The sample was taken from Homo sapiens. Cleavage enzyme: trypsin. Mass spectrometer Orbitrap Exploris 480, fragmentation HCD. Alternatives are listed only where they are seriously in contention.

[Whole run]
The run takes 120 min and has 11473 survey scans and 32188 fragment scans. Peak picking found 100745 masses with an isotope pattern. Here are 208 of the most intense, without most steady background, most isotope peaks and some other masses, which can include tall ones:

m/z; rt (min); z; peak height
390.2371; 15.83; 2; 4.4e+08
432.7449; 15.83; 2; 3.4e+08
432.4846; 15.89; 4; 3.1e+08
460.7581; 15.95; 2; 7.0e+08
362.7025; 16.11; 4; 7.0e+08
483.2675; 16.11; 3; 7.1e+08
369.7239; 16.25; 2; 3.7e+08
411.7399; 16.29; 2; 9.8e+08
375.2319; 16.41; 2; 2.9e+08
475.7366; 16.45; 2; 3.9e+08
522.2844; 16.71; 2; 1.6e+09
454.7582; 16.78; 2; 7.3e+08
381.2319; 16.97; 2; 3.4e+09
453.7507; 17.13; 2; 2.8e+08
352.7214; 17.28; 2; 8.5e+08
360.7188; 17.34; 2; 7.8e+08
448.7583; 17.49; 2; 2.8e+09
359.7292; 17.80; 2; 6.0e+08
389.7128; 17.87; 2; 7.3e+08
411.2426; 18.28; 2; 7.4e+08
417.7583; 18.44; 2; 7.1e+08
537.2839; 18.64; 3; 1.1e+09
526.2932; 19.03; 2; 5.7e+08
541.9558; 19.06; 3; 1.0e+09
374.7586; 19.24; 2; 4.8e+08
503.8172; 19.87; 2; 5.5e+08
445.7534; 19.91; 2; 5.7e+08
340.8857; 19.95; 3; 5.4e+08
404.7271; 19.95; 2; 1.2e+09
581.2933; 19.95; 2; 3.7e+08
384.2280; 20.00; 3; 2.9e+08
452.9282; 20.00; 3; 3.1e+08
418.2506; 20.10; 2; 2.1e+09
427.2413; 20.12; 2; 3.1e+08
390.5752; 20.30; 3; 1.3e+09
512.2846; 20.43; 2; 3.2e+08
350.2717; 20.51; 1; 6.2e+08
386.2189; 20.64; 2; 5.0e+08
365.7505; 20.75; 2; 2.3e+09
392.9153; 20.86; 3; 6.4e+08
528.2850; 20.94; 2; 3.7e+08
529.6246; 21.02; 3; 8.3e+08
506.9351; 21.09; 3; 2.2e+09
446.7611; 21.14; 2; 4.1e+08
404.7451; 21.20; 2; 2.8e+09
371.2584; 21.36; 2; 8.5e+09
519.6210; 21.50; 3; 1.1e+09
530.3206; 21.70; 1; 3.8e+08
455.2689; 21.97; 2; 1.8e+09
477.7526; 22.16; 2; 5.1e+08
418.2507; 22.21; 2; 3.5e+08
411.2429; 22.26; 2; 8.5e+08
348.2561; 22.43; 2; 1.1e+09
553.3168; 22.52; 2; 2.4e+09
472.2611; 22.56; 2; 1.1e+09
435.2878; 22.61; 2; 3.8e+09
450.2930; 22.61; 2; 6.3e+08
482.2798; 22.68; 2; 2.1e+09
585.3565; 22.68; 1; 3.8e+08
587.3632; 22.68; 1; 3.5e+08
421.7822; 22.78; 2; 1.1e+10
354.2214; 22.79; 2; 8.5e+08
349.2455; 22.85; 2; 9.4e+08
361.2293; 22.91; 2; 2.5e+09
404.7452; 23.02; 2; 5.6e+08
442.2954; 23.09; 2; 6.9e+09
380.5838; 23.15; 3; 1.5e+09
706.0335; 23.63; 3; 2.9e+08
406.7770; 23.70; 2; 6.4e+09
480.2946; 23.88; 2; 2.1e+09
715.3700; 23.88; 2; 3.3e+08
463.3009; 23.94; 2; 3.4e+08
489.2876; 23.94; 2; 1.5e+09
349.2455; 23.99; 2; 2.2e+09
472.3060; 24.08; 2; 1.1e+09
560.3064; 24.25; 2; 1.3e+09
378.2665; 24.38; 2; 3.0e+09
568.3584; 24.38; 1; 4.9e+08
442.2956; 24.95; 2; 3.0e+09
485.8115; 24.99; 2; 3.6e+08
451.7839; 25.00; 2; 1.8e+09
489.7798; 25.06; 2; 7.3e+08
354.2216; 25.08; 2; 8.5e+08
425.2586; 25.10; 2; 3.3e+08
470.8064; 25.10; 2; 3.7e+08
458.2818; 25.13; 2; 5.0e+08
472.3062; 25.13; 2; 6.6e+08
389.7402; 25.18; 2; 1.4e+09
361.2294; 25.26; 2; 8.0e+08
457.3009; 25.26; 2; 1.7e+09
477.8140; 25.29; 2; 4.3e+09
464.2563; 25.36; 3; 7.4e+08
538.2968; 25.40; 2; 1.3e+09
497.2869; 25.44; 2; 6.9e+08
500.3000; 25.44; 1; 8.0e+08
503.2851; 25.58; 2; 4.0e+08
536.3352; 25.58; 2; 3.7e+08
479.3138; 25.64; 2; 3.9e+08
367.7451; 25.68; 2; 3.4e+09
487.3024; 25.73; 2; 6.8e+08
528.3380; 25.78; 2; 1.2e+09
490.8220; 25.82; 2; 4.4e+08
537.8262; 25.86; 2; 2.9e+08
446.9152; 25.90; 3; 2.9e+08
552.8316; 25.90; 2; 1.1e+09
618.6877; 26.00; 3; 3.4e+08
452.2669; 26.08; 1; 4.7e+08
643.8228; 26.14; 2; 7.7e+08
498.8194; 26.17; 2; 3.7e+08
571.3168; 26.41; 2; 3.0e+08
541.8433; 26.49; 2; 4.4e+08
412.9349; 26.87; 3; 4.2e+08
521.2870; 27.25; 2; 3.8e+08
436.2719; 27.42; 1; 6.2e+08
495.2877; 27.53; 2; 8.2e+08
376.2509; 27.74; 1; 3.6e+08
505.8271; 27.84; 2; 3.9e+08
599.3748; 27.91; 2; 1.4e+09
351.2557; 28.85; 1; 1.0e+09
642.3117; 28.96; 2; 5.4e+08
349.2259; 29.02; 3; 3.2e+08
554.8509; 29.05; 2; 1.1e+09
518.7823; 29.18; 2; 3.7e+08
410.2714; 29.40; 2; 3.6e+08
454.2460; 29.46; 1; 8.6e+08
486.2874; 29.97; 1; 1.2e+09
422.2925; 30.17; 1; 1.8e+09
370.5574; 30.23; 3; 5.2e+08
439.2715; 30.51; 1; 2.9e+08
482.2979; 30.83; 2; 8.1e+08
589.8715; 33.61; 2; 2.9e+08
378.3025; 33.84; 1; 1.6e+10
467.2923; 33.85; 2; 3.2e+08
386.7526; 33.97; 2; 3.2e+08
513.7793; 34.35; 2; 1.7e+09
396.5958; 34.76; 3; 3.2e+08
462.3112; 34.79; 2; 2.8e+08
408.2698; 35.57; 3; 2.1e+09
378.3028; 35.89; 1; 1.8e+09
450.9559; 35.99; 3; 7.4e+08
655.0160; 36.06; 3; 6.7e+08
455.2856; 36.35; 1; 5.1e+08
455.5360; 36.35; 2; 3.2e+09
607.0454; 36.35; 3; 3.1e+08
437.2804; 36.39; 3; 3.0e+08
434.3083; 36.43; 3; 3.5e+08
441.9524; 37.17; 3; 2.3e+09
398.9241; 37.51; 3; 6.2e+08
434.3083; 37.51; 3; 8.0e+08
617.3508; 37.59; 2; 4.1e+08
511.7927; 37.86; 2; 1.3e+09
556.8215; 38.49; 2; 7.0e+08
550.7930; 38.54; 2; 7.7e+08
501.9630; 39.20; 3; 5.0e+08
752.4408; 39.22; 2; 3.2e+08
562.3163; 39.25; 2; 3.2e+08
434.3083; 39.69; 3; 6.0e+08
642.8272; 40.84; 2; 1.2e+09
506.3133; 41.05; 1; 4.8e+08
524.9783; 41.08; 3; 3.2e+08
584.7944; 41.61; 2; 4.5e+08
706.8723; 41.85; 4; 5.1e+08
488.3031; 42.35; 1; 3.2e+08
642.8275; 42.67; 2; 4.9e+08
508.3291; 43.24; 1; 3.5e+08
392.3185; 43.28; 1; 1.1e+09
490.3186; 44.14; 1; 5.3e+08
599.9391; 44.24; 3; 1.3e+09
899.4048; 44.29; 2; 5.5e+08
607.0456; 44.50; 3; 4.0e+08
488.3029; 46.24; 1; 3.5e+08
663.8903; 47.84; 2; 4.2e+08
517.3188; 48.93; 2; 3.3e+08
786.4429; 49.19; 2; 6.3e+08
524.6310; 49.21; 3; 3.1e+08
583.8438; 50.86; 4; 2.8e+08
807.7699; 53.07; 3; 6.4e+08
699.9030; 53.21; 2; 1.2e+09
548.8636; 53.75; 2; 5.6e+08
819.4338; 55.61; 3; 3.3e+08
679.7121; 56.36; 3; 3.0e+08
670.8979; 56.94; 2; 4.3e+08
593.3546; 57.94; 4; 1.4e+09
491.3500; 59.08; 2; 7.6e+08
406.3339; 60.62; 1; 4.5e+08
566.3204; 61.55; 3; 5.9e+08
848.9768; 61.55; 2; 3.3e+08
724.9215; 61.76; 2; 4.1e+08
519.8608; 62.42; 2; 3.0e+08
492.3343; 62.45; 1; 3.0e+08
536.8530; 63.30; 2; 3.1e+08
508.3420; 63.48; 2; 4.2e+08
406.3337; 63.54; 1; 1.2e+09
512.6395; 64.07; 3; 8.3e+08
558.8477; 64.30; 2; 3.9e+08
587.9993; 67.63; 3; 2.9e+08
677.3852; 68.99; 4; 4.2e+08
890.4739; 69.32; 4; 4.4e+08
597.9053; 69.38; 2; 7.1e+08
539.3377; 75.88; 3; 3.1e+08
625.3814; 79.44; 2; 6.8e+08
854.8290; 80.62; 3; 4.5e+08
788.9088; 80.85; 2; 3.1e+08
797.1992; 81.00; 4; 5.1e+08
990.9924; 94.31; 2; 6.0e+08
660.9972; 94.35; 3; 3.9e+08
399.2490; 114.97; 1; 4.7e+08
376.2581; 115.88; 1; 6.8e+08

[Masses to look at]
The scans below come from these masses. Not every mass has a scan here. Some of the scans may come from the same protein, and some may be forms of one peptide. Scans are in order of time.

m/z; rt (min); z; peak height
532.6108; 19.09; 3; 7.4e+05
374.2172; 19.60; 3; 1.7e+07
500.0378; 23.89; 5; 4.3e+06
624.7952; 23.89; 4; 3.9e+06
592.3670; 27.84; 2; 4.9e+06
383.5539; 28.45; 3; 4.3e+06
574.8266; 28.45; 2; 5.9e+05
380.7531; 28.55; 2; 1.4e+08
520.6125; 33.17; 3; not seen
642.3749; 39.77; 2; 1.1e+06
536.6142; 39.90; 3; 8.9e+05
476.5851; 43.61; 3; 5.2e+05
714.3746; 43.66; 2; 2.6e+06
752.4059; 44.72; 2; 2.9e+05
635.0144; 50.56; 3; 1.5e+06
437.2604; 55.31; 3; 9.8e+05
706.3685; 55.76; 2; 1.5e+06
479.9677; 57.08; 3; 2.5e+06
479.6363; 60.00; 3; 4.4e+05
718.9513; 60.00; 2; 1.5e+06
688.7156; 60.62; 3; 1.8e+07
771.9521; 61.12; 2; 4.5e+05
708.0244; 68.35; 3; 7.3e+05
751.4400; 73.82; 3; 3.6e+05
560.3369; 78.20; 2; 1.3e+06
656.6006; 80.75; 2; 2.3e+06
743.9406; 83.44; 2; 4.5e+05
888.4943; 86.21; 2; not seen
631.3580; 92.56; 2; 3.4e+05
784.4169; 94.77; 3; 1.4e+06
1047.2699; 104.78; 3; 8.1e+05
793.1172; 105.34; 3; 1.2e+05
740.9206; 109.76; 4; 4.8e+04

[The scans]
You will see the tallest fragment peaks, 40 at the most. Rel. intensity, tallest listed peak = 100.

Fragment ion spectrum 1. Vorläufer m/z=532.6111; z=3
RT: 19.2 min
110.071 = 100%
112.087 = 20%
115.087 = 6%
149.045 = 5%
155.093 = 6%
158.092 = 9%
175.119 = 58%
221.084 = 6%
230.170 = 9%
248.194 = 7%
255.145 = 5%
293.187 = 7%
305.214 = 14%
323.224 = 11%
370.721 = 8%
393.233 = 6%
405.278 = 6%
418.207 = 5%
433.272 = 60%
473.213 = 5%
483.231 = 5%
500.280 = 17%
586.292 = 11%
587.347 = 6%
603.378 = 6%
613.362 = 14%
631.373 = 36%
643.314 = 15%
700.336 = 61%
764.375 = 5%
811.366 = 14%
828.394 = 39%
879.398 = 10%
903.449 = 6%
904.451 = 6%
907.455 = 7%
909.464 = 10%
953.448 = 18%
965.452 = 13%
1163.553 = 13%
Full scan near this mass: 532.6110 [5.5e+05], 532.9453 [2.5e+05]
Candidates:
* (tmtpro)-QPTHQGGPAQDR - very high
Peak assignments:
* 175.119 = y1
* 418.207 = y3
* 586.292 = y5
* 643.314 = y6
* 700.336 = y7
* 828.394 = y8
* 965.452 = y9
* 483.231 = y9++
* 1163.553 = y11
* 433.272 = b1
* 631.373 = b3
* 158.092 = y1-NH3
* 811.366 = y8-NH3
* 613.362 = b3-H2O
* 405.278 = a1
* 603.378 = a3
* 110.071 = imm(H)
* 112.087 = imm(R-NH3)
* 305.214 = whole tag

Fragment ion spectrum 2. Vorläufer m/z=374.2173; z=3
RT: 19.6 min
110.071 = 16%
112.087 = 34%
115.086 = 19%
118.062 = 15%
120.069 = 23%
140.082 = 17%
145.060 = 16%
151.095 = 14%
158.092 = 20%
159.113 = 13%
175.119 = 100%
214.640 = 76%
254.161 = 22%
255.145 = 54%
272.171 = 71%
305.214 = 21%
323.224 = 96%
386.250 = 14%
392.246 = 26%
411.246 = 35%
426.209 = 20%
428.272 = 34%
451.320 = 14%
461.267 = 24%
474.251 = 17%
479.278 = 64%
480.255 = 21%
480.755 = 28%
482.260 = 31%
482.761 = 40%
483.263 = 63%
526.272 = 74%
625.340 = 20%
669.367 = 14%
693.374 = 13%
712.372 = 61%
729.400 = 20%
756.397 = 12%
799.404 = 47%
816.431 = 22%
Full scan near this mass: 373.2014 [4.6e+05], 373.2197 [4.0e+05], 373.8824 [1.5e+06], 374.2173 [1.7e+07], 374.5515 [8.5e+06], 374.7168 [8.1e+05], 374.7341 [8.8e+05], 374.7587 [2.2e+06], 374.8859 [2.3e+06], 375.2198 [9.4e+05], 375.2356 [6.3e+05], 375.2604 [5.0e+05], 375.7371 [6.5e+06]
Candidates:
* (tmtpro)-SSVDRPR - very high
Peak assignments:
* 175.119 = y1
* 272.171 = y2
* 428.272 = y3
* 214.640 = y3++
* 729.400 = y6
* 392.246 = b1
* 479.278 = b2
* 693.374 = b4
* 158.092 = y1-NH3
* 254.161 = y2-H2O
* 255.145 = y2-NH3
* 411.246 = y3-NH3
* 526.272 = y4-NH3
* 625.340 = y5-NH3
* 712.372 = y6-NH3
* 461.267 = b2-H2O
* 112.087 = imm(R-NH3)
* 305.214 = whole tag

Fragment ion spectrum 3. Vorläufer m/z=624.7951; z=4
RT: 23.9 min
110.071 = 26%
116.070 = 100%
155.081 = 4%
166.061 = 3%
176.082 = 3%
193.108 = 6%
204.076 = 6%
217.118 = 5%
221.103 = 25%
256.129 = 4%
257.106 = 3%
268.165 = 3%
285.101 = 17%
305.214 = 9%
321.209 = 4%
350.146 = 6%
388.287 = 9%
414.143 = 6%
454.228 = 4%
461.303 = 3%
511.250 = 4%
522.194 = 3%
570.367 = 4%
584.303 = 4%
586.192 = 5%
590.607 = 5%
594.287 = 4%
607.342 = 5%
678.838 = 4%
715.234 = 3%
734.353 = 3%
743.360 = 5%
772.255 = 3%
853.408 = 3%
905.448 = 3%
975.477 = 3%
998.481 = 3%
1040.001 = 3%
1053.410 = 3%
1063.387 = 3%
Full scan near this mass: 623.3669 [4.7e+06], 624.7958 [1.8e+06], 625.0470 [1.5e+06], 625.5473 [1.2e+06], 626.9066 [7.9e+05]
Candidates:
* M(ox)HEGDEGPGHHHK(tmtpro)PGLGEGTP - high
Peak assignments:
* 116.070 = y1
* 217.118 = y2
* 285.101 = b2
* 414.143 = b3
* 586.192 = b5
* 715.234 = b6
* 772.255 = b7
* 1063.387 = b10
* 590.607 = b13+++
* 256.129 = y3-H2O
* 221.103 = b2-CH4SO
* 350.146 = b3-CH4SO
* 522.194 = b5-CH4SO
* 257.106 = a2
* 155.081 = internal GP
* 268.165 = internal PGL
* 454.228 = internal PGLGE
* 511.250 = internal PGLGEG
* 570.367 = internal HK(tmtpro)
* 110.071 = imm(H)
* 305.214 = whole tag

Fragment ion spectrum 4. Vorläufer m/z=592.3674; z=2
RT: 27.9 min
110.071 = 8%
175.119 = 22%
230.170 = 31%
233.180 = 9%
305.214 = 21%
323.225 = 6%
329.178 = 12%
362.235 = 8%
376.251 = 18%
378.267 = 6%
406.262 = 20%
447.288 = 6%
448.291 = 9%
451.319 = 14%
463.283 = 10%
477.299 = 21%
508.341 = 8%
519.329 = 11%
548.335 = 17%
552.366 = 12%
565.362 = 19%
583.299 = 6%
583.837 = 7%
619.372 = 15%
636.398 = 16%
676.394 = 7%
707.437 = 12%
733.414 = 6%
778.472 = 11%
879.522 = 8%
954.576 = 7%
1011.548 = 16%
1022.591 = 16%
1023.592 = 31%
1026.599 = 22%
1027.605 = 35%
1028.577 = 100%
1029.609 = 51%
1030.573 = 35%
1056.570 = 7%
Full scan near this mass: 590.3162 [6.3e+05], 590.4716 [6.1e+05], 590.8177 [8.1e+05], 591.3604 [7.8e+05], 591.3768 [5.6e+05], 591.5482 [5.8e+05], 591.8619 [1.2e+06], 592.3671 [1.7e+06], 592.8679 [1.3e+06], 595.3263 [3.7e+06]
Candidates:
* (tmtpro)-TAAAGGK(tmtpro) - very high
Peak assignments:
* 451.319 = y1
* 508.341 = y2
* 565.362 = y3
* 636.398 = y4
* 707.437 = y5
* 778.472 = y6
* 406.262 = b1
* 477.299 = b2
* 548.335 = b3
* 619.372 = b4
* 676.394 = b5
* 733.414 = b6
* 378.267 = a1
* 305.214 = whole tag

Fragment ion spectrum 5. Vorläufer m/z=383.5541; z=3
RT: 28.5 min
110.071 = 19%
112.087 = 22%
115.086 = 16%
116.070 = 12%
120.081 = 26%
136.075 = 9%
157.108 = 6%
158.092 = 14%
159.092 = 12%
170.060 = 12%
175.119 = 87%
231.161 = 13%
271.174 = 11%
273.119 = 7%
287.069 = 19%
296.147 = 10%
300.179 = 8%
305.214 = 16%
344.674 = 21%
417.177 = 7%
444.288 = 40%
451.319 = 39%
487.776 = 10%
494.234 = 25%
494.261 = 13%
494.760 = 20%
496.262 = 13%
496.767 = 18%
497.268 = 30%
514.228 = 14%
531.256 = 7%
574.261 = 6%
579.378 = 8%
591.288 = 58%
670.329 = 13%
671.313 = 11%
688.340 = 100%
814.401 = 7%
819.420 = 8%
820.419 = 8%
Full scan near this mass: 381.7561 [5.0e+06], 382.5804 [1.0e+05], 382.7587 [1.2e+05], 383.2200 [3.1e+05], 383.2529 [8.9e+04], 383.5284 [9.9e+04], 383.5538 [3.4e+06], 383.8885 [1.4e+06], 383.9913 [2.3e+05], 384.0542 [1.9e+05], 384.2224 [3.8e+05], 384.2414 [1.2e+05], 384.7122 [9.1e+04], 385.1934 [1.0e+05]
Candidates:
* (tmtpro)-RPPGFDR - very high
Peak assignments:
* 175.119 = y1
* 494.234 = y4
* 591.288 = y5
* 296.147 = y5++
* 688.340 = y6
* 344.674 = y6++
* 231.161 = b1++
* 487.776 = b6++
* 157.108 = y1-H2O
* 158.092 = y1-NH3
* 273.119 = y2-NH3
* 574.261 = y5-NH3
* 670.329 = y6-H2O
* 671.313 = y6-NH3
* 271.174 = b2-NH3++
* 417.177 = internal PGFD
* 514.228 = internal PPGFD
* 112.087 = imm(R-NH3)
* 120.081 = imm(F)
* 305.214 = whole tag

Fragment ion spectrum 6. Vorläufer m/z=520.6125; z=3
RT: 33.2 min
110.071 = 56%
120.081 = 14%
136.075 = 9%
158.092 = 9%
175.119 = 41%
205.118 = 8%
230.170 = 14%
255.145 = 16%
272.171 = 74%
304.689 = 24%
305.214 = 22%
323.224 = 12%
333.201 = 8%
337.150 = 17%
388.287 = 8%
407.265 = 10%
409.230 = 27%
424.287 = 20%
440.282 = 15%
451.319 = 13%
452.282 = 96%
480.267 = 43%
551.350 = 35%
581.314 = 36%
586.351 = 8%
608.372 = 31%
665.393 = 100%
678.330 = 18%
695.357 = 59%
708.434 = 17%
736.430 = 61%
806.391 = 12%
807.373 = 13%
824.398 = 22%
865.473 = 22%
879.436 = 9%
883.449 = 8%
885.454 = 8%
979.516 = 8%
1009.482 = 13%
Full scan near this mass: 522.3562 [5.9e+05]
Candidates:
* (tmtpro)-FVGGAENTAHPR - very high
Peak assignments:
* 175.119 = y1
* 272.171 = y2
* 409.230 = y3
* 205.118 = y3++
* 480.267 = y4
* 581.314 = y5
* 695.357 = y6
* 824.398 = y7
* 1009.482 = y10
* 452.282 = b1
* 551.350 = b2
* 608.372 = b3
* 665.393 = b4
* 736.430 = b5
* 865.473 = b6
* 979.516 = b7
* 158.092 = y1-NH3
* 255.145 = y2-NH3
* 678.330 = y6-NH3
* 806.391 = y7-H2O
* 807.373 = y7-NH3
* 424.287 = a1
* 708.434 = a5
* 110.071 = imm(H)
* 120.081 = imm(F)
* 305.214 = whole tag

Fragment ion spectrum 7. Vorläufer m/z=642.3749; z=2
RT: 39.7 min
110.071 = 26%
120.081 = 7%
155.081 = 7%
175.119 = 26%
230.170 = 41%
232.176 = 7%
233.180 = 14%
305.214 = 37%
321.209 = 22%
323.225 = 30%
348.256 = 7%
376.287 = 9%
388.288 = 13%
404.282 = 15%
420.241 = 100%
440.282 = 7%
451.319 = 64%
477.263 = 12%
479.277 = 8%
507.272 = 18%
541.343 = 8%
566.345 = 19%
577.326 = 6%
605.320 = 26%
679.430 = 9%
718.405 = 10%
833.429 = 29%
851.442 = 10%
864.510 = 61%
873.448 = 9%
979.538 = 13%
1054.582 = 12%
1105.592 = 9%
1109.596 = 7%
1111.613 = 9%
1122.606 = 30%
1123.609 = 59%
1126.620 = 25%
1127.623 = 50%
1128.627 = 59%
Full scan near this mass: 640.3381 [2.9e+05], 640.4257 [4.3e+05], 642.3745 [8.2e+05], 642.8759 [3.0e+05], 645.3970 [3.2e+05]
Candidates:
* (tmtpro)-DGGALDK(tmtpro) - low
* (tmtpro)-DGGADLK(tmtpro) - very low
Peak assignments for the leading candidate:
* 451.319 = y1
* 566.345 = y2
* 679.430 = y3
* 864.510 = y6
* 420.241 = b1
* 477.263 = b2
* 605.320 = b4
* 718.405 = b5
* 833.429 = b6
* 577.326 = a4
* 305.214 = whole tag

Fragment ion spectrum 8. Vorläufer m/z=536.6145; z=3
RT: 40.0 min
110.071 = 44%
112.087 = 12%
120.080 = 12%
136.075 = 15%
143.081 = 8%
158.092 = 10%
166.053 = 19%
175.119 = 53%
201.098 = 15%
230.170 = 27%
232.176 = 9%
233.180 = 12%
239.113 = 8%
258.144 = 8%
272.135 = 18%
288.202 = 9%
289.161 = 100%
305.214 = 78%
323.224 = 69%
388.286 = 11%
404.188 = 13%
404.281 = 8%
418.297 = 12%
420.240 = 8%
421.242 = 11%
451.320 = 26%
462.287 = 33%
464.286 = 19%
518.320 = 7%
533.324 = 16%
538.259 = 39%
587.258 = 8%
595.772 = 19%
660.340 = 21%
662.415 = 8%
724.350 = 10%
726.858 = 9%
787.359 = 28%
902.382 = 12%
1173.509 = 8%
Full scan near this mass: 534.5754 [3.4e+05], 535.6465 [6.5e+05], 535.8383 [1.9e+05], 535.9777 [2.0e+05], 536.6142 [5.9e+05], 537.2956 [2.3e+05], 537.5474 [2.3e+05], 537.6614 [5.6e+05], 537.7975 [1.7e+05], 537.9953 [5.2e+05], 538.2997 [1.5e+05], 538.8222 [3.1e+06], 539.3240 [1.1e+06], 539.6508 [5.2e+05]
Candidates:
* (tmtpro)-LN(deam)GTLREDDNR - very high
Peak assignments:
* 175.119 = y1
* 289.161 = y2
* 404.188 = y3
* 538.259 = y9++
* 595.772 = y10++
* 418.297 = b1
* 533.324 = b2
* 660.340 = b9++
* 158.092 = y1-NH3
* 272.135 = y2-NH3
* 1173.509 = y10-NH3
* 587.258 = y10-NH3++
* 112.087 = imm(R-NH3)
* 305.214 = whole tag

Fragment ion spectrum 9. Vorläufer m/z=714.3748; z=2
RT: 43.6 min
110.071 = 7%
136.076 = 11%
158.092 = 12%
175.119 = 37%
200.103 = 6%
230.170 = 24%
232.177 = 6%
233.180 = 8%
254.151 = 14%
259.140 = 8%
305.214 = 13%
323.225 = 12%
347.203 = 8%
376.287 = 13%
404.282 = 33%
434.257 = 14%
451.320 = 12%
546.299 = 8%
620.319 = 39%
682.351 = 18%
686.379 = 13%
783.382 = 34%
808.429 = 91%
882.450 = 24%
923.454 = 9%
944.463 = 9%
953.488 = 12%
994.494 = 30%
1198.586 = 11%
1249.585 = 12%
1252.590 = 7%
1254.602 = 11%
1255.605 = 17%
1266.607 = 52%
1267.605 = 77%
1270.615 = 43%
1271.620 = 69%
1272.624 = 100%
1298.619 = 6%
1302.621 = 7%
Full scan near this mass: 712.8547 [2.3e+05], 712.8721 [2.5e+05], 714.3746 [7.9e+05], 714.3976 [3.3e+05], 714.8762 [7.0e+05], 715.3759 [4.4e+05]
Candidates:
* (tmtpro)-EADYVAQATR - very high
Peak assignments:
* 175.119 = y1
* 347.203 = y3
* 546.299 = y5
* 808.429 = y7
* 923.454 = y8
* 994.494 = y9
* 434.257 = b1
* 620.319 = b3
* 783.382 = b4
* 882.450 = b5
* 953.488 = b6
* 158.092 = y1-NH3
* 259.140 = y2-NH3
* 136.076 = imm(Y)
* 305.214 = whole tag

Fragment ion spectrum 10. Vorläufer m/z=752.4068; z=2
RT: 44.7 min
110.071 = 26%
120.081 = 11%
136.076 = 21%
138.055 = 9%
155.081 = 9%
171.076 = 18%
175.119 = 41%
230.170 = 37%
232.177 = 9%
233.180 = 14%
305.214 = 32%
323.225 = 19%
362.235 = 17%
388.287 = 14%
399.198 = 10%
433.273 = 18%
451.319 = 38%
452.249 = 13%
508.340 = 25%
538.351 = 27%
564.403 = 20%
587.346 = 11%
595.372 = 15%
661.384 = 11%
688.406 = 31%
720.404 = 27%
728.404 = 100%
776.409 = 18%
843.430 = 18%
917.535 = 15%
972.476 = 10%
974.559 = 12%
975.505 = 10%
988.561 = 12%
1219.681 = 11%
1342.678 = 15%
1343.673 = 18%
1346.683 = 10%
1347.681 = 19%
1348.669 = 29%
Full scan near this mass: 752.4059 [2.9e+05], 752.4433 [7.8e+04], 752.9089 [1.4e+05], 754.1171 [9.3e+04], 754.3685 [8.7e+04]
Candidates:
* (tmtpro)-QVEN(deam)AGAIGPSR - very high
Peak assignments:
* 175.119 = y1
* 728.404 = y8
* 843.430 = y9
* 972.476 = y10
* 433.273 = b1
* 661.384 = b3
* 776.409 = b4
* 975.505 = b7
* 399.198 = y4-NH3
* 305.214 = whole tag

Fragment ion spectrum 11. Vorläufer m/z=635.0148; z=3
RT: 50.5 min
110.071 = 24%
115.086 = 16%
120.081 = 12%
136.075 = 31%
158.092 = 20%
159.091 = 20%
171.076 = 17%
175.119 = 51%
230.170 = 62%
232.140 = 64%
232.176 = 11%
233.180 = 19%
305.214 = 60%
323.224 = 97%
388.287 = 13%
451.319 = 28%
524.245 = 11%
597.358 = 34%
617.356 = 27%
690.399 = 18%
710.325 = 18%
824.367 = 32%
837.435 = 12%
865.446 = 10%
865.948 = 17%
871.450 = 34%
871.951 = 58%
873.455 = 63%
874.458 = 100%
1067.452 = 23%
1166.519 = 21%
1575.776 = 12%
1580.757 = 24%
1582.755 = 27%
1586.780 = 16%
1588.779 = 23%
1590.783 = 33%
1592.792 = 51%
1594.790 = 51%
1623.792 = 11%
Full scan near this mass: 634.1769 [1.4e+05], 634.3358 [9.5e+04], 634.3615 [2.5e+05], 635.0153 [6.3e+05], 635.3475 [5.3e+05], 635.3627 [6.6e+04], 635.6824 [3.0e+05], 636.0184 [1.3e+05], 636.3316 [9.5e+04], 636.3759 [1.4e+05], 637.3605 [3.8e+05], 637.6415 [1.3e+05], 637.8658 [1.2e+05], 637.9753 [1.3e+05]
Candidates:
* (tmtpro)-K(tmtpro)VNENWYEGR - very high
Peak assignments:
* 175.119 = y1
* 232.140 = y2
* 524.245 = y4
* 710.325 = y5
* 824.367 = y6
* 1067.452 = y8
* 1166.519 = y9
* 597.358 = b5++
* 690.399 = b6++
* 158.092 = y1-NH3
* 136.075 = imm(Y)
* 159.091 = imm(W)
* 305.214 = whole tag

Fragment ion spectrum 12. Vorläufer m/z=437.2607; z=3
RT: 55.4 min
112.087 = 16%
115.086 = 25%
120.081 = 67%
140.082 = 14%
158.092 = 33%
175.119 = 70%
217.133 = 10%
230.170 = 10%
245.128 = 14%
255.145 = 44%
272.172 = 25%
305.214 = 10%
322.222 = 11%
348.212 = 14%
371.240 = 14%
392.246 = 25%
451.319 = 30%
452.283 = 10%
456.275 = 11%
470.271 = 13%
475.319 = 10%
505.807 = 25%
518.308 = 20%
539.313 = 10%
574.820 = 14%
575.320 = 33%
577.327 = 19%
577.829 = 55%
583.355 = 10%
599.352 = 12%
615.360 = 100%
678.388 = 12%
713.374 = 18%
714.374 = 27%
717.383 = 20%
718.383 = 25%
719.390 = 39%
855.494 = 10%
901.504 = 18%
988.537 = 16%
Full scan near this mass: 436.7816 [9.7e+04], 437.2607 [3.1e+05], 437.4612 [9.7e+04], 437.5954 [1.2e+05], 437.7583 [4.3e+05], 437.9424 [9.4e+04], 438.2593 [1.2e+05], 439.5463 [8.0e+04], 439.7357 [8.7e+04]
Candidates:
* (tmtpro)-SFRPFVPR - very high
Peak assignments:
* 175.119 = y1
* 272.172 = y2
* 371.240 = y3
* 518.308 = y4
* 615.360 = y5
* 392.246 = b1
* 539.313 = b2
* 348.212 = b3++
* 470.271 = b5++
* 158.092 = y1-NH3
* 255.145 = y2-NH3
* 901.504 = y7-NH3
* 678.388 = b3-NH3
* 217.133 = internal PF-CO
* 245.128 = internal PF
* 112.087 = imm(R-NH3)
* 120.081 = imm(F)
* 305.214 = whole tag

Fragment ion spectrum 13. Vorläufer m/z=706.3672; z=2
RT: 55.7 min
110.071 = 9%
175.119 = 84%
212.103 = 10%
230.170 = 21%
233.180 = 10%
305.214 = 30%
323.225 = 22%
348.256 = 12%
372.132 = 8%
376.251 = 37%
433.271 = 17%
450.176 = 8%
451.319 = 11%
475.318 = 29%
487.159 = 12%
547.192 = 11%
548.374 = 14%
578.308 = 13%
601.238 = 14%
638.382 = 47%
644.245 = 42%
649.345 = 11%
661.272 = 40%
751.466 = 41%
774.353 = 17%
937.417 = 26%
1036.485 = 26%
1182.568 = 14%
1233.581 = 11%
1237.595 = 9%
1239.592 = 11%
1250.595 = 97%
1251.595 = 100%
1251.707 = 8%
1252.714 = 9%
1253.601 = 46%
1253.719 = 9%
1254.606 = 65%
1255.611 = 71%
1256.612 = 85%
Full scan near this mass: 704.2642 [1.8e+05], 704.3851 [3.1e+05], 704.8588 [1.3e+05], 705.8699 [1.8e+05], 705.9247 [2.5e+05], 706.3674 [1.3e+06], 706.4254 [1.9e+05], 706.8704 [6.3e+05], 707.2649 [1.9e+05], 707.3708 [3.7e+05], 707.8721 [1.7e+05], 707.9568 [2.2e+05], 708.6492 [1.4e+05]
Candidates:
* (tmtpro)-AVYLPNC(cam)DR - very high
Peak assignments:
* 175.119 = y1
* 450.176 = y3
* 661.272 = y5
* 774.353 = y6
* 937.417 = y7
* 1036.485 = y8
* 376.251 = b1
* 475.318 = b2
* 638.382 = b3
* 751.466 = b4
* 547.192 = y4-NH3
* 644.245 = y5-NH3
* 348.256 = a1
* 372.132 = internal PNC(cam)
* 487.159 = internal PNC(cam)D
* 305.214 = whole tag

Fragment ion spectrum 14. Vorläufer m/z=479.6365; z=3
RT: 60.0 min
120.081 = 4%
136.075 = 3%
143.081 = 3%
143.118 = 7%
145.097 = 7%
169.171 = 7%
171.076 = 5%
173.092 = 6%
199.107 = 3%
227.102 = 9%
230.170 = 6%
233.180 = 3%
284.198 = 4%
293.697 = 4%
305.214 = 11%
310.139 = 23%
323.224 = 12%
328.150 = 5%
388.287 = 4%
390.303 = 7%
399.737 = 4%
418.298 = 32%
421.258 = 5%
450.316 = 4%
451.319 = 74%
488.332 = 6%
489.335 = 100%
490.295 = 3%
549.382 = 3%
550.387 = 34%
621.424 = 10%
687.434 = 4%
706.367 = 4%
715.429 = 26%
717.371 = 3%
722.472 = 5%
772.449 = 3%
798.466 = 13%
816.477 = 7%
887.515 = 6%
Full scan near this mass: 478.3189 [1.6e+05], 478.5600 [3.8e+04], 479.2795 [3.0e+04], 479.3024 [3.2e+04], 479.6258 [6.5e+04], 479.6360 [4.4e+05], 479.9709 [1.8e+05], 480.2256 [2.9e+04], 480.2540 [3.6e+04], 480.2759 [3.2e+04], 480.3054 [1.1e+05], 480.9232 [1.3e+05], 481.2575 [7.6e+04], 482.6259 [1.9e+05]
Candidates:
* (tmtpro)-IAPETAVK(tmtpro) - very high
Peak assignments:
* 451.319 = y1
* 550.387 = y2
* 621.424 = y3
* 722.472 = y4
* 418.298 = b1
* 489.335 = b2
* 715.429 = b4
* 816.477 = b5
* 887.515 = b6
* 798.466 = b5-H2O
* 390.303 = a1
* 687.434 = a4
* 145.097 = internal TA-CO
* 173.092 = internal TA
* 199.107 = internal PE-CO
* 227.102 = internal PE
* 310.139 = internal PET-H2O
* 328.150 = internal PET
* 305.214 = whole tag

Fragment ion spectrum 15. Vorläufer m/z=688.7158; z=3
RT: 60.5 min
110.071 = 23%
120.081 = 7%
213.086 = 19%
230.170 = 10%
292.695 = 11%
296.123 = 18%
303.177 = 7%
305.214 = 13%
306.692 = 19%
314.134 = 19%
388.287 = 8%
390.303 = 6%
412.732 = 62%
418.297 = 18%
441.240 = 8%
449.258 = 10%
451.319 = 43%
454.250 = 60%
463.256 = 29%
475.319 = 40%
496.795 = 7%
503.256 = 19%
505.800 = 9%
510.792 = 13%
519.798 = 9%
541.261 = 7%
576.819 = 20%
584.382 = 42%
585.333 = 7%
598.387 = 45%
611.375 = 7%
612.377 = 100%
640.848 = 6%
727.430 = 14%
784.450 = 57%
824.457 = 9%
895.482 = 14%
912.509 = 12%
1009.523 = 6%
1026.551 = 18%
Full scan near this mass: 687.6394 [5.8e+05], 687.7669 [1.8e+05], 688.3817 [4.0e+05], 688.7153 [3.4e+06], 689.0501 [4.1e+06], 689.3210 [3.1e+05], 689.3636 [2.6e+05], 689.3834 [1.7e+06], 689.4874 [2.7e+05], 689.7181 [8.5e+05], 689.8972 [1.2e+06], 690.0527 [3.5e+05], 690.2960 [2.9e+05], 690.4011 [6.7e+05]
Candidates:
* (tmtpro)-LGHPDTLNQGEFK(tmtpro) - very high
Peak assignments:
* 451.319 = y1
* 598.387 = y2
* 727.430 = y3
* 784.450 = y4
* 912.509 = y5
* 1026.551 = y6
* 418.297 = b1
* 475.319 = b2
* 612.377 = b3
* 306.692 = b3++
* 824.457 = b5
* 412.732 = b5++
* 463.256 = b6++
* 519.798 = b7++
* 576.819 = b8++
* 640.848 = b9++
* 895.482 = y5-NH3
* 1009.523 = y6-NH3
* 454.250 = b6-H2O++
* 510.792 = b7-H2O++
* 390.303 = a1
* 584.382 = a3
* 213.086 = internal PD
* 296.123 = internal PDT-H2O
* 314.134 = internal PDT
* 541.261 = internal PDTLN
* 110.071 = imm(H)
* 120.081 = imm(F)
* 305.214 = whole tag

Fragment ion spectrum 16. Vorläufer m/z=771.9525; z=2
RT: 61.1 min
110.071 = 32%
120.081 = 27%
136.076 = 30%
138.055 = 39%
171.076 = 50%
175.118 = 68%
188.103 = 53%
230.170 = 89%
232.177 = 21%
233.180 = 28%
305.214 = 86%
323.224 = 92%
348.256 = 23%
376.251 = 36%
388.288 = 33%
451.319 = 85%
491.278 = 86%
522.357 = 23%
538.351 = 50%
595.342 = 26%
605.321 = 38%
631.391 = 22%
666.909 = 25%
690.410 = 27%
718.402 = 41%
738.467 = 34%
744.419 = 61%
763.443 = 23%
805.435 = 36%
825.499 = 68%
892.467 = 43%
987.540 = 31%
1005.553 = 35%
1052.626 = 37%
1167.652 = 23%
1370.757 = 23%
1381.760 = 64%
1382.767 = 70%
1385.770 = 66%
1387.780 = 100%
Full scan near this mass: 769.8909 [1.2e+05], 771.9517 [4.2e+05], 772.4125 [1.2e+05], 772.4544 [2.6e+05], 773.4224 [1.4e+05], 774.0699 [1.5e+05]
Candidates:
* (tmtpro)-AN(deam)NLSSLSK(tmtpro) - very high
Peak assignments:
* 451.319 = y1
* 538.351 = y2
* 738.467 = y4
* 825.499 = y5
* 1052.626 = y7
* 1167.652 = y8
* 376.251 = b1
* 491.278 = b2
* 605.321 = b3
* 718.402 = b4
* 805.435 = b5
* 892.467 = b6
* 1005.553 = b7
* 987.540 = b7-H2O
* 348.256 = a1
* 690.410 = a4
* 763.443 = parent-NH3++
* 305.214 = whole tag

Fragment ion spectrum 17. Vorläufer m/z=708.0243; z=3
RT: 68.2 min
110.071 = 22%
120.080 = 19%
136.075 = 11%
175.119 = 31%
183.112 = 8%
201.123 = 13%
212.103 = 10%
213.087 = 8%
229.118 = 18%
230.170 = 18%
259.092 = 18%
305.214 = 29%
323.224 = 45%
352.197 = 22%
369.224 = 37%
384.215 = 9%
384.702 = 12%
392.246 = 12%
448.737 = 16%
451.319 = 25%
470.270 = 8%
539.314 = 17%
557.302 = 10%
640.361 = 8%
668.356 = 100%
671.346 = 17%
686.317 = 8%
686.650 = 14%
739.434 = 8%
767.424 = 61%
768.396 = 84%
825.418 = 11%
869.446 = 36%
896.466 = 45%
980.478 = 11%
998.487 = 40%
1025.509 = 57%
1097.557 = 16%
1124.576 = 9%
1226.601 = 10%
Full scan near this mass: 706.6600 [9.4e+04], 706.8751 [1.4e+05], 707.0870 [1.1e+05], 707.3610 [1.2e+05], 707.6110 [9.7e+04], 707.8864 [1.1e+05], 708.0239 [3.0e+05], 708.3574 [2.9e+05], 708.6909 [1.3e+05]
Candidates:
* (tmtpro)-SFEVEEVETPNSTPPR - very high
Peak assignments:
* 175.119 = y1
* 369.224 = y3
* 470.270 = y4
* 557.302 = y5
* 671.346 = y6
* 768.396 = y7
* 384.702 = y7++
* 869.446 = y8
* 998.487 = y9
* 1097.557 = y10
* 1226.601 = y11
* 392.246 = b1
* 539.314 = b2
* 668.356 = b3
* 767.424 = b4
* 896.466 = b5
* 1025.509 = b6
* 1124.576 = b7
* 352.197 = y3-NH3
* 980.478 = y9-H2O
* 640.361 = a3
* 739.434 = a4
* 201.123 = internal EV-CO
* 212.103 = internal PN
* 229.118 = internal EV
* 259.092 = internal EE
* 120.080 = imm(F)
* 305.214 = whole tag

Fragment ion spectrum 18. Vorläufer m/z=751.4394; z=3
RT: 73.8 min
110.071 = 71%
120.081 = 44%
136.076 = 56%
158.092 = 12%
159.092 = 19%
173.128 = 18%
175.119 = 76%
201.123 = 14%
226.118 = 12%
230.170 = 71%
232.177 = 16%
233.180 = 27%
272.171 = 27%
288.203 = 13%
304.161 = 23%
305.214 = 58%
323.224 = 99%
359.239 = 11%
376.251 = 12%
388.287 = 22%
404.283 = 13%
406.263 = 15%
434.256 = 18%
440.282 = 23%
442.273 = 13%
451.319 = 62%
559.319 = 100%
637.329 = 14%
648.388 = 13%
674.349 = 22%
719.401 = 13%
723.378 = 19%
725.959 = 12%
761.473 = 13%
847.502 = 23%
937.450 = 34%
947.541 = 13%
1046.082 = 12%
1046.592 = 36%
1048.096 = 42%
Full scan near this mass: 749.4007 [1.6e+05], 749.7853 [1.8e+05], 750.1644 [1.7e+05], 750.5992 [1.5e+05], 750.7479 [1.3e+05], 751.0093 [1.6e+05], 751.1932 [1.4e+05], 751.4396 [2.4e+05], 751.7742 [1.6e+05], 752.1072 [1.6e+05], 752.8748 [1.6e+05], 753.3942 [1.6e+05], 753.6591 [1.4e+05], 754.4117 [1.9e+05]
Candidates:
* (tmtpro)-ELTIGSK(tmtpro)LQDAEIAR - very high
Peak assignments:
* 175.119 = y1
* 359.239 = y3
* 559.319 = y5
* 674.349 = y6
* 434.256 = b1
* 648.388 = b3
* 761.473 = b4
* 725.959 = b8++
* 847.502 = b10++
* 947.541 = b12++
* 158.092 = y1-NH3
* 406.263 = a1
* 305.214 = whole tag

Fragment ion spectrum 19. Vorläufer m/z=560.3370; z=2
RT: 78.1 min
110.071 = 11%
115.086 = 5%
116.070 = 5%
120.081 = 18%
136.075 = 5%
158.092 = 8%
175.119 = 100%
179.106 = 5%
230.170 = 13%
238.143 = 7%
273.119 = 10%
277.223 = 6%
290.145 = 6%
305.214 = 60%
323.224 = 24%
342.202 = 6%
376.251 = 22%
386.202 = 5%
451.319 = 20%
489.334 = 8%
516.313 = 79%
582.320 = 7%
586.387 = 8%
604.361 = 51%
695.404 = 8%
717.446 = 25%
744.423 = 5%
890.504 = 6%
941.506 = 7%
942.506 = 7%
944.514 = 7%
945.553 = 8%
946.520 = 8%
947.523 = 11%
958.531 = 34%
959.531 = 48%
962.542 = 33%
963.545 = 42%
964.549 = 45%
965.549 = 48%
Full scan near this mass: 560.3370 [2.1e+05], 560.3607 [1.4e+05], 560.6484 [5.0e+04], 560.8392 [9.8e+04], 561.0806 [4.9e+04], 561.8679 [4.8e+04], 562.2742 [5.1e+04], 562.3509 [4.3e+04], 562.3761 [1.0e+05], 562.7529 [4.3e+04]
Candidates:
* (tmtpro)-ALDLLDR - high
Peak assignments:
* 175.119 = y1
* 290.145 = y2
* 516.313 = y4
* 744.423 = y6
* 376.251 = b1
* 489.334 = b2
* 604.361 = b3
* 717.446 = b4
* 945.553 = b6
* 158.092 = y1-NH3
* 273.119 = y2-NH3
* 386.202 = y3-NH3
* 342.202 = internal LDL
* 305.214 = whole tag

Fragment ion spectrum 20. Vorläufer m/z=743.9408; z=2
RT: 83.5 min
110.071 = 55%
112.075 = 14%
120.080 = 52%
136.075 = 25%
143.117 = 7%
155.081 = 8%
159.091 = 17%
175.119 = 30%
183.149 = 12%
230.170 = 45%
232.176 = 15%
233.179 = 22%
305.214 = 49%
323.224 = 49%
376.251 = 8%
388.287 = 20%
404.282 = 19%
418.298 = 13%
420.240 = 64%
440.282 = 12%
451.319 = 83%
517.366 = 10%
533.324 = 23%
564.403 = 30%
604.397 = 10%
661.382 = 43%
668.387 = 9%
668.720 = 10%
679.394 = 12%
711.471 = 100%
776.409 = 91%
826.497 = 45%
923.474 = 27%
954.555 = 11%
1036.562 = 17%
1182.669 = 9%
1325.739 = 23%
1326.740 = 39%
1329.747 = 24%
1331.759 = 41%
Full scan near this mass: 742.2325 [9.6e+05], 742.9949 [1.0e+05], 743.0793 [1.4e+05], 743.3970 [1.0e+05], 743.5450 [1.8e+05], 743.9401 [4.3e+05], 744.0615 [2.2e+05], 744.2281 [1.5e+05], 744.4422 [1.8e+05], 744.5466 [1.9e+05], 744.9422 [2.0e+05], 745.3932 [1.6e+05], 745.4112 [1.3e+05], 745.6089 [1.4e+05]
Candidates:
* (tmtpro)-DLQN(deam)FLK(tmtpro) - very high
Peak assignments:
* 451.319 = y1
* 564.403 = y2
* 711.471 = y3
* 826.497 = y4
* 954.555 = y5
* 420.240 = b1
* 533.324 = b2
* 661.382 = b3
* 776.409 = b4
* 923.474 = b5
* 1036.562 = b6
* 120.080 = imm(F)
* 305.214 = whole tag

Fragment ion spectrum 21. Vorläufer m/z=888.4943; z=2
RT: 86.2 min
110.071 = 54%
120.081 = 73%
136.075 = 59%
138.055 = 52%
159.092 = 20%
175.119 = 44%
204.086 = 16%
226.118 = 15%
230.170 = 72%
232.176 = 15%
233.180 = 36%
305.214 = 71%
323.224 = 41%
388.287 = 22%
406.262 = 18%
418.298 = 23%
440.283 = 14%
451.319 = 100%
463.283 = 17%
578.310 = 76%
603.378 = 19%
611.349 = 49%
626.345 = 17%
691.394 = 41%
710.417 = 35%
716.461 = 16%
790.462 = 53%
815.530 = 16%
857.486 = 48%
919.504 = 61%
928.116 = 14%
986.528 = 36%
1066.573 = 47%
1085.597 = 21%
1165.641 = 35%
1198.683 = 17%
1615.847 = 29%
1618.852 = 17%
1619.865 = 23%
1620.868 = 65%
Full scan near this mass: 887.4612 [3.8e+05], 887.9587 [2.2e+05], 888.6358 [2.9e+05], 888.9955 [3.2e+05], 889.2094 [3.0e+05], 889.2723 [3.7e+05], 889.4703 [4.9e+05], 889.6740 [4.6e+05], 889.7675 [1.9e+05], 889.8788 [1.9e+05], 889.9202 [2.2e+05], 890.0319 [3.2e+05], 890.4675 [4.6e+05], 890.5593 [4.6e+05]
Candidates:
* (tmtpro)-TGDIVEFVC(cam)K(tmtpro) - very high
Peak assignments:
* 451.319 = y1
* 611.349 = y2
* 710.417 = y3
* 857.486 = y4
* 986.528 = y5
* 1085.597 = y6
* 1198.683 = y7
* 406.262 = b1
* 463.283 = b2
* 578.310 = b3
* 691.394 = b4
* 790.462 = b5
* 919.504 = b6
* 1066.573 = b7
* 1165.641 = b8
* 120.081 = imm(F)
* 305.214 = whole tag

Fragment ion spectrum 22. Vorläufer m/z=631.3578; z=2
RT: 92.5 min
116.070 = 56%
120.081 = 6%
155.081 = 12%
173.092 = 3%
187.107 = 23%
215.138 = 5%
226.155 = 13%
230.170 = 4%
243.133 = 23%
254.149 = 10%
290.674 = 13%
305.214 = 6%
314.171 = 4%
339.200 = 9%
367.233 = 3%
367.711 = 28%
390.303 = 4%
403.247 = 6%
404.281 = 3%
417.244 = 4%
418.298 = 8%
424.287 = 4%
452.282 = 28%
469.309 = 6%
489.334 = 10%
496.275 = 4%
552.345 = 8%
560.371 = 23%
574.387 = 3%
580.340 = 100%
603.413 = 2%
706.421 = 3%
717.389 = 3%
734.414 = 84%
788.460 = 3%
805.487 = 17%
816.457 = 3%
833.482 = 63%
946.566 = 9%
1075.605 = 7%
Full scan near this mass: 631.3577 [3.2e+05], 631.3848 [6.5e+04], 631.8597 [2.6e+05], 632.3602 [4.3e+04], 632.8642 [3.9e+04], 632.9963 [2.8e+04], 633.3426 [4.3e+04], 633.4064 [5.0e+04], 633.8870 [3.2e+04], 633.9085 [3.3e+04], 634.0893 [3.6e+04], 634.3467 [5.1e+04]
Candidates:
* (tmtpro)-FQPGVLEAP - very high
Peak assignments:
* 116.070 = y1
* 187.107 = y2
* 452.282 = b1
* 580.340 = b2
* 734.414 = b4
* 833.482 = b5
* 946.566 = b6
* 1075.605 = b7
* 717.389 = b4-NH3
* 816.457 = b5-NH3
* 424.287 = a1
* 552.345 = a2
* 706.421 = a4
* 805.487 = a5
* 155.081 = internal PG
* 215.138 = internal LE-CO
* 243.133 = internal LE
* 254.149 = internal PGV
* 314.171 = internal LEA
* 367.233 = internal PGVL
* 496.275 = internal PGVLE
* 120.081 = imm(F)
* 305.214 = whole tag

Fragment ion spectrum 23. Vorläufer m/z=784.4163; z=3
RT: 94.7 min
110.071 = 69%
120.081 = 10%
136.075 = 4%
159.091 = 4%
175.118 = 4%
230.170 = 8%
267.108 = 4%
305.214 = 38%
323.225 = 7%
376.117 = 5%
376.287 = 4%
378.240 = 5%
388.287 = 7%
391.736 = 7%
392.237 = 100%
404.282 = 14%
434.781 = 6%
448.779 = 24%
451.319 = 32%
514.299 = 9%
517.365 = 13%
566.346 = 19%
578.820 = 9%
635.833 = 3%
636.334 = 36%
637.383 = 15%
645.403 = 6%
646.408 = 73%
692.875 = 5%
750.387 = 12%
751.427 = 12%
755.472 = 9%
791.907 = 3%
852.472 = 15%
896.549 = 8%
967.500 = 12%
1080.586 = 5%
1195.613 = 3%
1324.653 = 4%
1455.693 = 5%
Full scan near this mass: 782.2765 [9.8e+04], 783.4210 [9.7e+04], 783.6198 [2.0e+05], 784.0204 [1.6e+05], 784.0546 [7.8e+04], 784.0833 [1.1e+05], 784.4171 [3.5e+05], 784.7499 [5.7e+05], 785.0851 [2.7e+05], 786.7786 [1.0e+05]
Candidates:
* (tmtpro)-VIEHIMEDLDTNADK(tmtpro) - very high
Peak assignments:
* 451.319 = y1
* 566.346 = y2
* 637.383 = y3
* 751.427 = y4
* 852.472 = y5
* 967.500 = y6
* 1080.586 = y7
* 1195.613 = y8
* 1324.653 = y9
* 1455.693 = y10
* 404.282 = b1
* 517.365 = b2
* 646.408 = b3
* 392.237 = b4++
* 896.549 = b5
* 448.779 = b5++
* 514.299 = b6++
* 578.820 = b7++
* 636.334 = b8++
* 692.875 = b9++
* 750.387 = b10++
* 791.907 = b11-H2O++
* 376.287 = a1
* 267.108 = internal EH
* 376.117 = internal MED
* 110.071 = imm(H)
* 305.214 = whole tag

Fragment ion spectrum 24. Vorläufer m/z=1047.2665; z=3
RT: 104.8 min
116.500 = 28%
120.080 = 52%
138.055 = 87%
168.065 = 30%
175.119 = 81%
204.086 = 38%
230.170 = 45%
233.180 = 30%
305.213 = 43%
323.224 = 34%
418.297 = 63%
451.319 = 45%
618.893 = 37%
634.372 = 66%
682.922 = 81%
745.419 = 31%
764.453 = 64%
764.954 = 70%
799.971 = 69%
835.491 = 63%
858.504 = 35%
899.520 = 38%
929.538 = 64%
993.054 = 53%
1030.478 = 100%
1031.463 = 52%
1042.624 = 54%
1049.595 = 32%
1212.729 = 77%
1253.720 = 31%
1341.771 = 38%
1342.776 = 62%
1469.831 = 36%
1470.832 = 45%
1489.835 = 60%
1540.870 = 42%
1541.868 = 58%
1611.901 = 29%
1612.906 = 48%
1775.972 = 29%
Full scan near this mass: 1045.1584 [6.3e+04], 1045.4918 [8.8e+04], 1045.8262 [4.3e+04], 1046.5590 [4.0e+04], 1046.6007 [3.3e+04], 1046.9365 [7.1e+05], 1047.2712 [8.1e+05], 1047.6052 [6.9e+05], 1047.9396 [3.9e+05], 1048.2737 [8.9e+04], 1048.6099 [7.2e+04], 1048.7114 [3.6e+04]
Candidates:
* (tmtpro)-ITDK(tmtpro)GLQYAAQ(deam)EGLLALQSELLR - low
* (tmtpro)-ITDK(tmtpro)GLQYAAQEGLLALQSELLR via the M+1 peak - low
Peak assignments for the leading candidate:
* 175.119 = y1
* 745.419 = y6
* 858.504 = y7
* 929.538 = y8
* 1042.624 = y9
* 1212.729 = y11
* 1341.771 = y12
* 1253.720 = y20++
* 418.297 = b1
* 634.372 = b3
* 618.893 = b6++
* 682.922 = b7++
* 764.453 = b8++
* 799.971 = b9++
* 835.491 = b10++
* 1049.595 = b14++
* 305.213 = whole tag
* 764.954 = b8++ iso1
* 1342.776 = y12 iso1

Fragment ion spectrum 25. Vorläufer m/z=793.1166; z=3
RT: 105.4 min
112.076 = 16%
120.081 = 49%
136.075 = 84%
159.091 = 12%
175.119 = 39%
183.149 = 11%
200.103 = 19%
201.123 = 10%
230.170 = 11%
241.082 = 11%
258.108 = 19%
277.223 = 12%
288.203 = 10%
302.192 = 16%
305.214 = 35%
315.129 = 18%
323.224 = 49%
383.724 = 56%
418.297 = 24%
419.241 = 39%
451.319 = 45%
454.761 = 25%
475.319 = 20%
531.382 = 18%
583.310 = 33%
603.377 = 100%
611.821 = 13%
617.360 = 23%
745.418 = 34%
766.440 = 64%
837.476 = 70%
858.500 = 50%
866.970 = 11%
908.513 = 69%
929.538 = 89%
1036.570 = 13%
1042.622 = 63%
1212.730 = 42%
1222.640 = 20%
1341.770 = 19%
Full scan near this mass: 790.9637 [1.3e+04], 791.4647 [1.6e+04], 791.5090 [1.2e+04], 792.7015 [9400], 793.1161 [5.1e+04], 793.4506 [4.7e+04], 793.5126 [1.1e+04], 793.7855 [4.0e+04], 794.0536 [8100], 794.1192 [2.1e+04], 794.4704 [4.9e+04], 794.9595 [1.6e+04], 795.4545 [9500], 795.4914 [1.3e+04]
Candidates:
* (tmtpro)-GLQYAAQEGLLALQSELLR - very high
Peak assignments:
* 175.119 = y1
* 288.203 = y2
* 617.360 = y5
* 745.418 = y6
* 858.500 = y7
* 929.538 = y8
* 1042.622 = y9
* 1212.730 = y11
* 1341.770 = y12
* 475.319 = b2
* 603.377 = b3
* 766.440 = b4
* 837.476 = b5
* 908.513 = b6
* 1036.570 = b7
* 1222.640 = b9
* 200.103 = internal AQ
* 258.108 = internal QE
* 315.129 = internal QEG
* 136.075 = imm(Y)
* 305.214 = whole tag

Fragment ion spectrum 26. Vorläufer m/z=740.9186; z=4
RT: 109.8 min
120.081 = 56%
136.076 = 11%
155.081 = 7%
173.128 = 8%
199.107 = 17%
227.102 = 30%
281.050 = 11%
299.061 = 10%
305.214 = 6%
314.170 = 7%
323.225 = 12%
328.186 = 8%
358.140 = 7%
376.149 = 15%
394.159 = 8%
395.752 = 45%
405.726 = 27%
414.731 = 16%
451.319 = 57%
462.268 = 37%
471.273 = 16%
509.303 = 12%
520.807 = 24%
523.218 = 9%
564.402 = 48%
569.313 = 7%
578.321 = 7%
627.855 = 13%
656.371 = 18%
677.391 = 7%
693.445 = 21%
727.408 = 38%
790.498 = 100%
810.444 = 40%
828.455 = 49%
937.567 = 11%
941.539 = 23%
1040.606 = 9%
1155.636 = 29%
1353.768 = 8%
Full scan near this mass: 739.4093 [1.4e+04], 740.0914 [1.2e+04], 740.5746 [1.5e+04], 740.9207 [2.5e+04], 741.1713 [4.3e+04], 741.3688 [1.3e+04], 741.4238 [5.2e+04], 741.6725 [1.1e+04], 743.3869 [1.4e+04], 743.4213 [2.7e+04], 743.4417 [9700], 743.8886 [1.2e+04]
Candidates:
* (tmtpro)-GFFATLVDVVVQSLGDAFPELK(tmtpro) - very high
Peak assignments:
* 451.319 = y1
* 564.402 = y2
* 693.445 = y3
* 790.498 = y4
* 395.752 = y4++
* 937.567 = y5
* 509.303 = b2
* 656.371 = b3
* 727.408 = b4
* 828.455 = b5
* 941.539 = b6
* 1040.606 = b7
* 1155.636 = b8
* 1353.768 = b10
* 810.444 = b5-H2O
* 199.107 = internal PE-CO
* 227.102 = internal PE
* 314.170 = internal VDV
* 328.186 = internal LVD
* 120.081 = imm(F)
* 305.214 = whole tag

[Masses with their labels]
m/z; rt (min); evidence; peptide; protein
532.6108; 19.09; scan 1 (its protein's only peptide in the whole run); (tmtpro)-QPTHQGGPAQDR; SKIC2 (rests on one peptide)
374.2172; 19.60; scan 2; (tmtpro)-SSVDRPR; SORBS3
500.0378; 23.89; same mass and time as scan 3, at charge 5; M(ox)HEGDEGPGHHHK(tmtpro)PGLGEGTP; S100A9
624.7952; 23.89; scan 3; M(ox)HEGDEGPGHHHK(tmtpro)PGLGEGTP; S100A9
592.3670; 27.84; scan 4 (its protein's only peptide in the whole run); (tmtpro)-TAAAGGK(tmtpro); H1-10 (rests on one peptide)
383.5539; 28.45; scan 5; (tmtpro)-RPPGFDR; STT3A
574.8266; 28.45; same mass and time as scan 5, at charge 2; (tmtpro)-RPPGFDR; STT3A
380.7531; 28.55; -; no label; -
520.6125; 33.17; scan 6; (tmtpro)-FVGGAENTAHPR; IGFBP5
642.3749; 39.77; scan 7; (tmtpro)-DGGALDK(tmtpro) (uncertain); -
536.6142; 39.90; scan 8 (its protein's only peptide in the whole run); (tmtpro)-LN(deam)GTLREDDNR; SF1 (rests on one peptide)
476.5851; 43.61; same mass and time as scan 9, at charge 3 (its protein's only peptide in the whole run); (tmtpro)-EADYVAQATR; HEBP1 (rests on one peptide)
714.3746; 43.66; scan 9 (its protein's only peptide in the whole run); (tmtpro)-EADYVAQATR; HEBP1 (rests on one peptide)
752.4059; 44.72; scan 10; (tmtpro)-QVEN(deam)AGAIGPSR; SEPTIN9
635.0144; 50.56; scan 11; (tmtpro)-K(tmtpro)VNENWYEGR; SORBS3
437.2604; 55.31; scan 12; (tmtpro)-SFRPFVPR; LBP
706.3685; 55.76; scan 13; (tmtpro)-AVYLPNC(cam)DR; IGFBP5
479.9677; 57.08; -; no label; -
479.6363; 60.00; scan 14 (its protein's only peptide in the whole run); (tmtpro)-IAPETAVK(tmtpro); SLC25A24 (rests on one peptide)
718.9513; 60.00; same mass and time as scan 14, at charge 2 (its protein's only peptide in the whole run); (tmtpro)-IAPETAVK(tmtpro); SLC25A24 (rests on one peptide)
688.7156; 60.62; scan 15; (tmtpro)-LGHPDTLNQGEFK(tmtpro); S100A9
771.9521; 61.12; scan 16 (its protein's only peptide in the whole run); (tmtpro)-AN(deam)NLSSLSK(tmtpro); SEC22B (rests on one peptide)
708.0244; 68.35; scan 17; (tmtpro)-SFEVEEVETPNSTPPR; SEPTIN9
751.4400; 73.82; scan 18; (tmtpro)-ELTIGSK(tmtpro)LQDAEIAR; S100A6
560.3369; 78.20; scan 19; (tmtpro)-ALDLLDR; MAPK3 (or a close relative)
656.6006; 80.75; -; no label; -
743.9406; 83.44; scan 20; (tmtpro)-DLQN(deam)FLK(tmtpro); S100A9
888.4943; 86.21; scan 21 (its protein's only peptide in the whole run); (tmtpro)-TGDIVEFVC(cam)K(tmtpro); CFHR2 (rests on one peptide)
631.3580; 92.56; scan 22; (tmtpro)-FQPGVLEAP; MAPK3
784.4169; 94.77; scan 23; (tmtpro)-VIEHIMEDLDTNADK(tmtpro); S100A9
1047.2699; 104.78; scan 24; (tmtpro)-ITDK(tmtpro)GLQYAAQ(deam)EGLLALQSELLR (uncertain); LBP
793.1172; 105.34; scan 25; (tmtpro)-GLQYAAQEGLLALQSELLR; LBP
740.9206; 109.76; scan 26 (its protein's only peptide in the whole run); (tmtpro)-GFFATLVDVVVQSLGDAFPELK(tmtpro); AARS1 (rests on one peptide)

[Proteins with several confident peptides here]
- Scans 2 and 11: 2 peptides of Vinexin (SORBS3, O60504). These scans cover residues 138-144 and 486-495 of its 671 residues.
- Scans 3, 15, 20 and 23: 4 peptides of Protein S100-A9 (S100A9, P06702). These scans cover residues 26-38, 44-50, 58-72 and 94-114 of its 114 residues.
- Scans 6 and 13: 2 peptides of Insulin-like growth factor-binding protein 5 (IGFBP5, P24593). These scans cover residues 165-176 and 213-221 of its 272 residues.
- Scans 10 and 17: 2 peptides of Septin-9 (SEPTIN9, Q9UHD8). These scans cover residues 30-45 and 118-129 of its 586 residues.
- Scans 12, 24 and 25: 3 peptides of Lipopolysaccharide-binding protein (LBP, P18428). These scans cover residues 34-56 and 320-327 of its 481 residues.
- Scans 19 and 22: 2 peptides of Mitogen-activated protein kinase 3 (MAPK3, P27361). These scans cover residues 303-309 and 371-379 of its 379 residues. 1 of the peptides could also come from a close relative.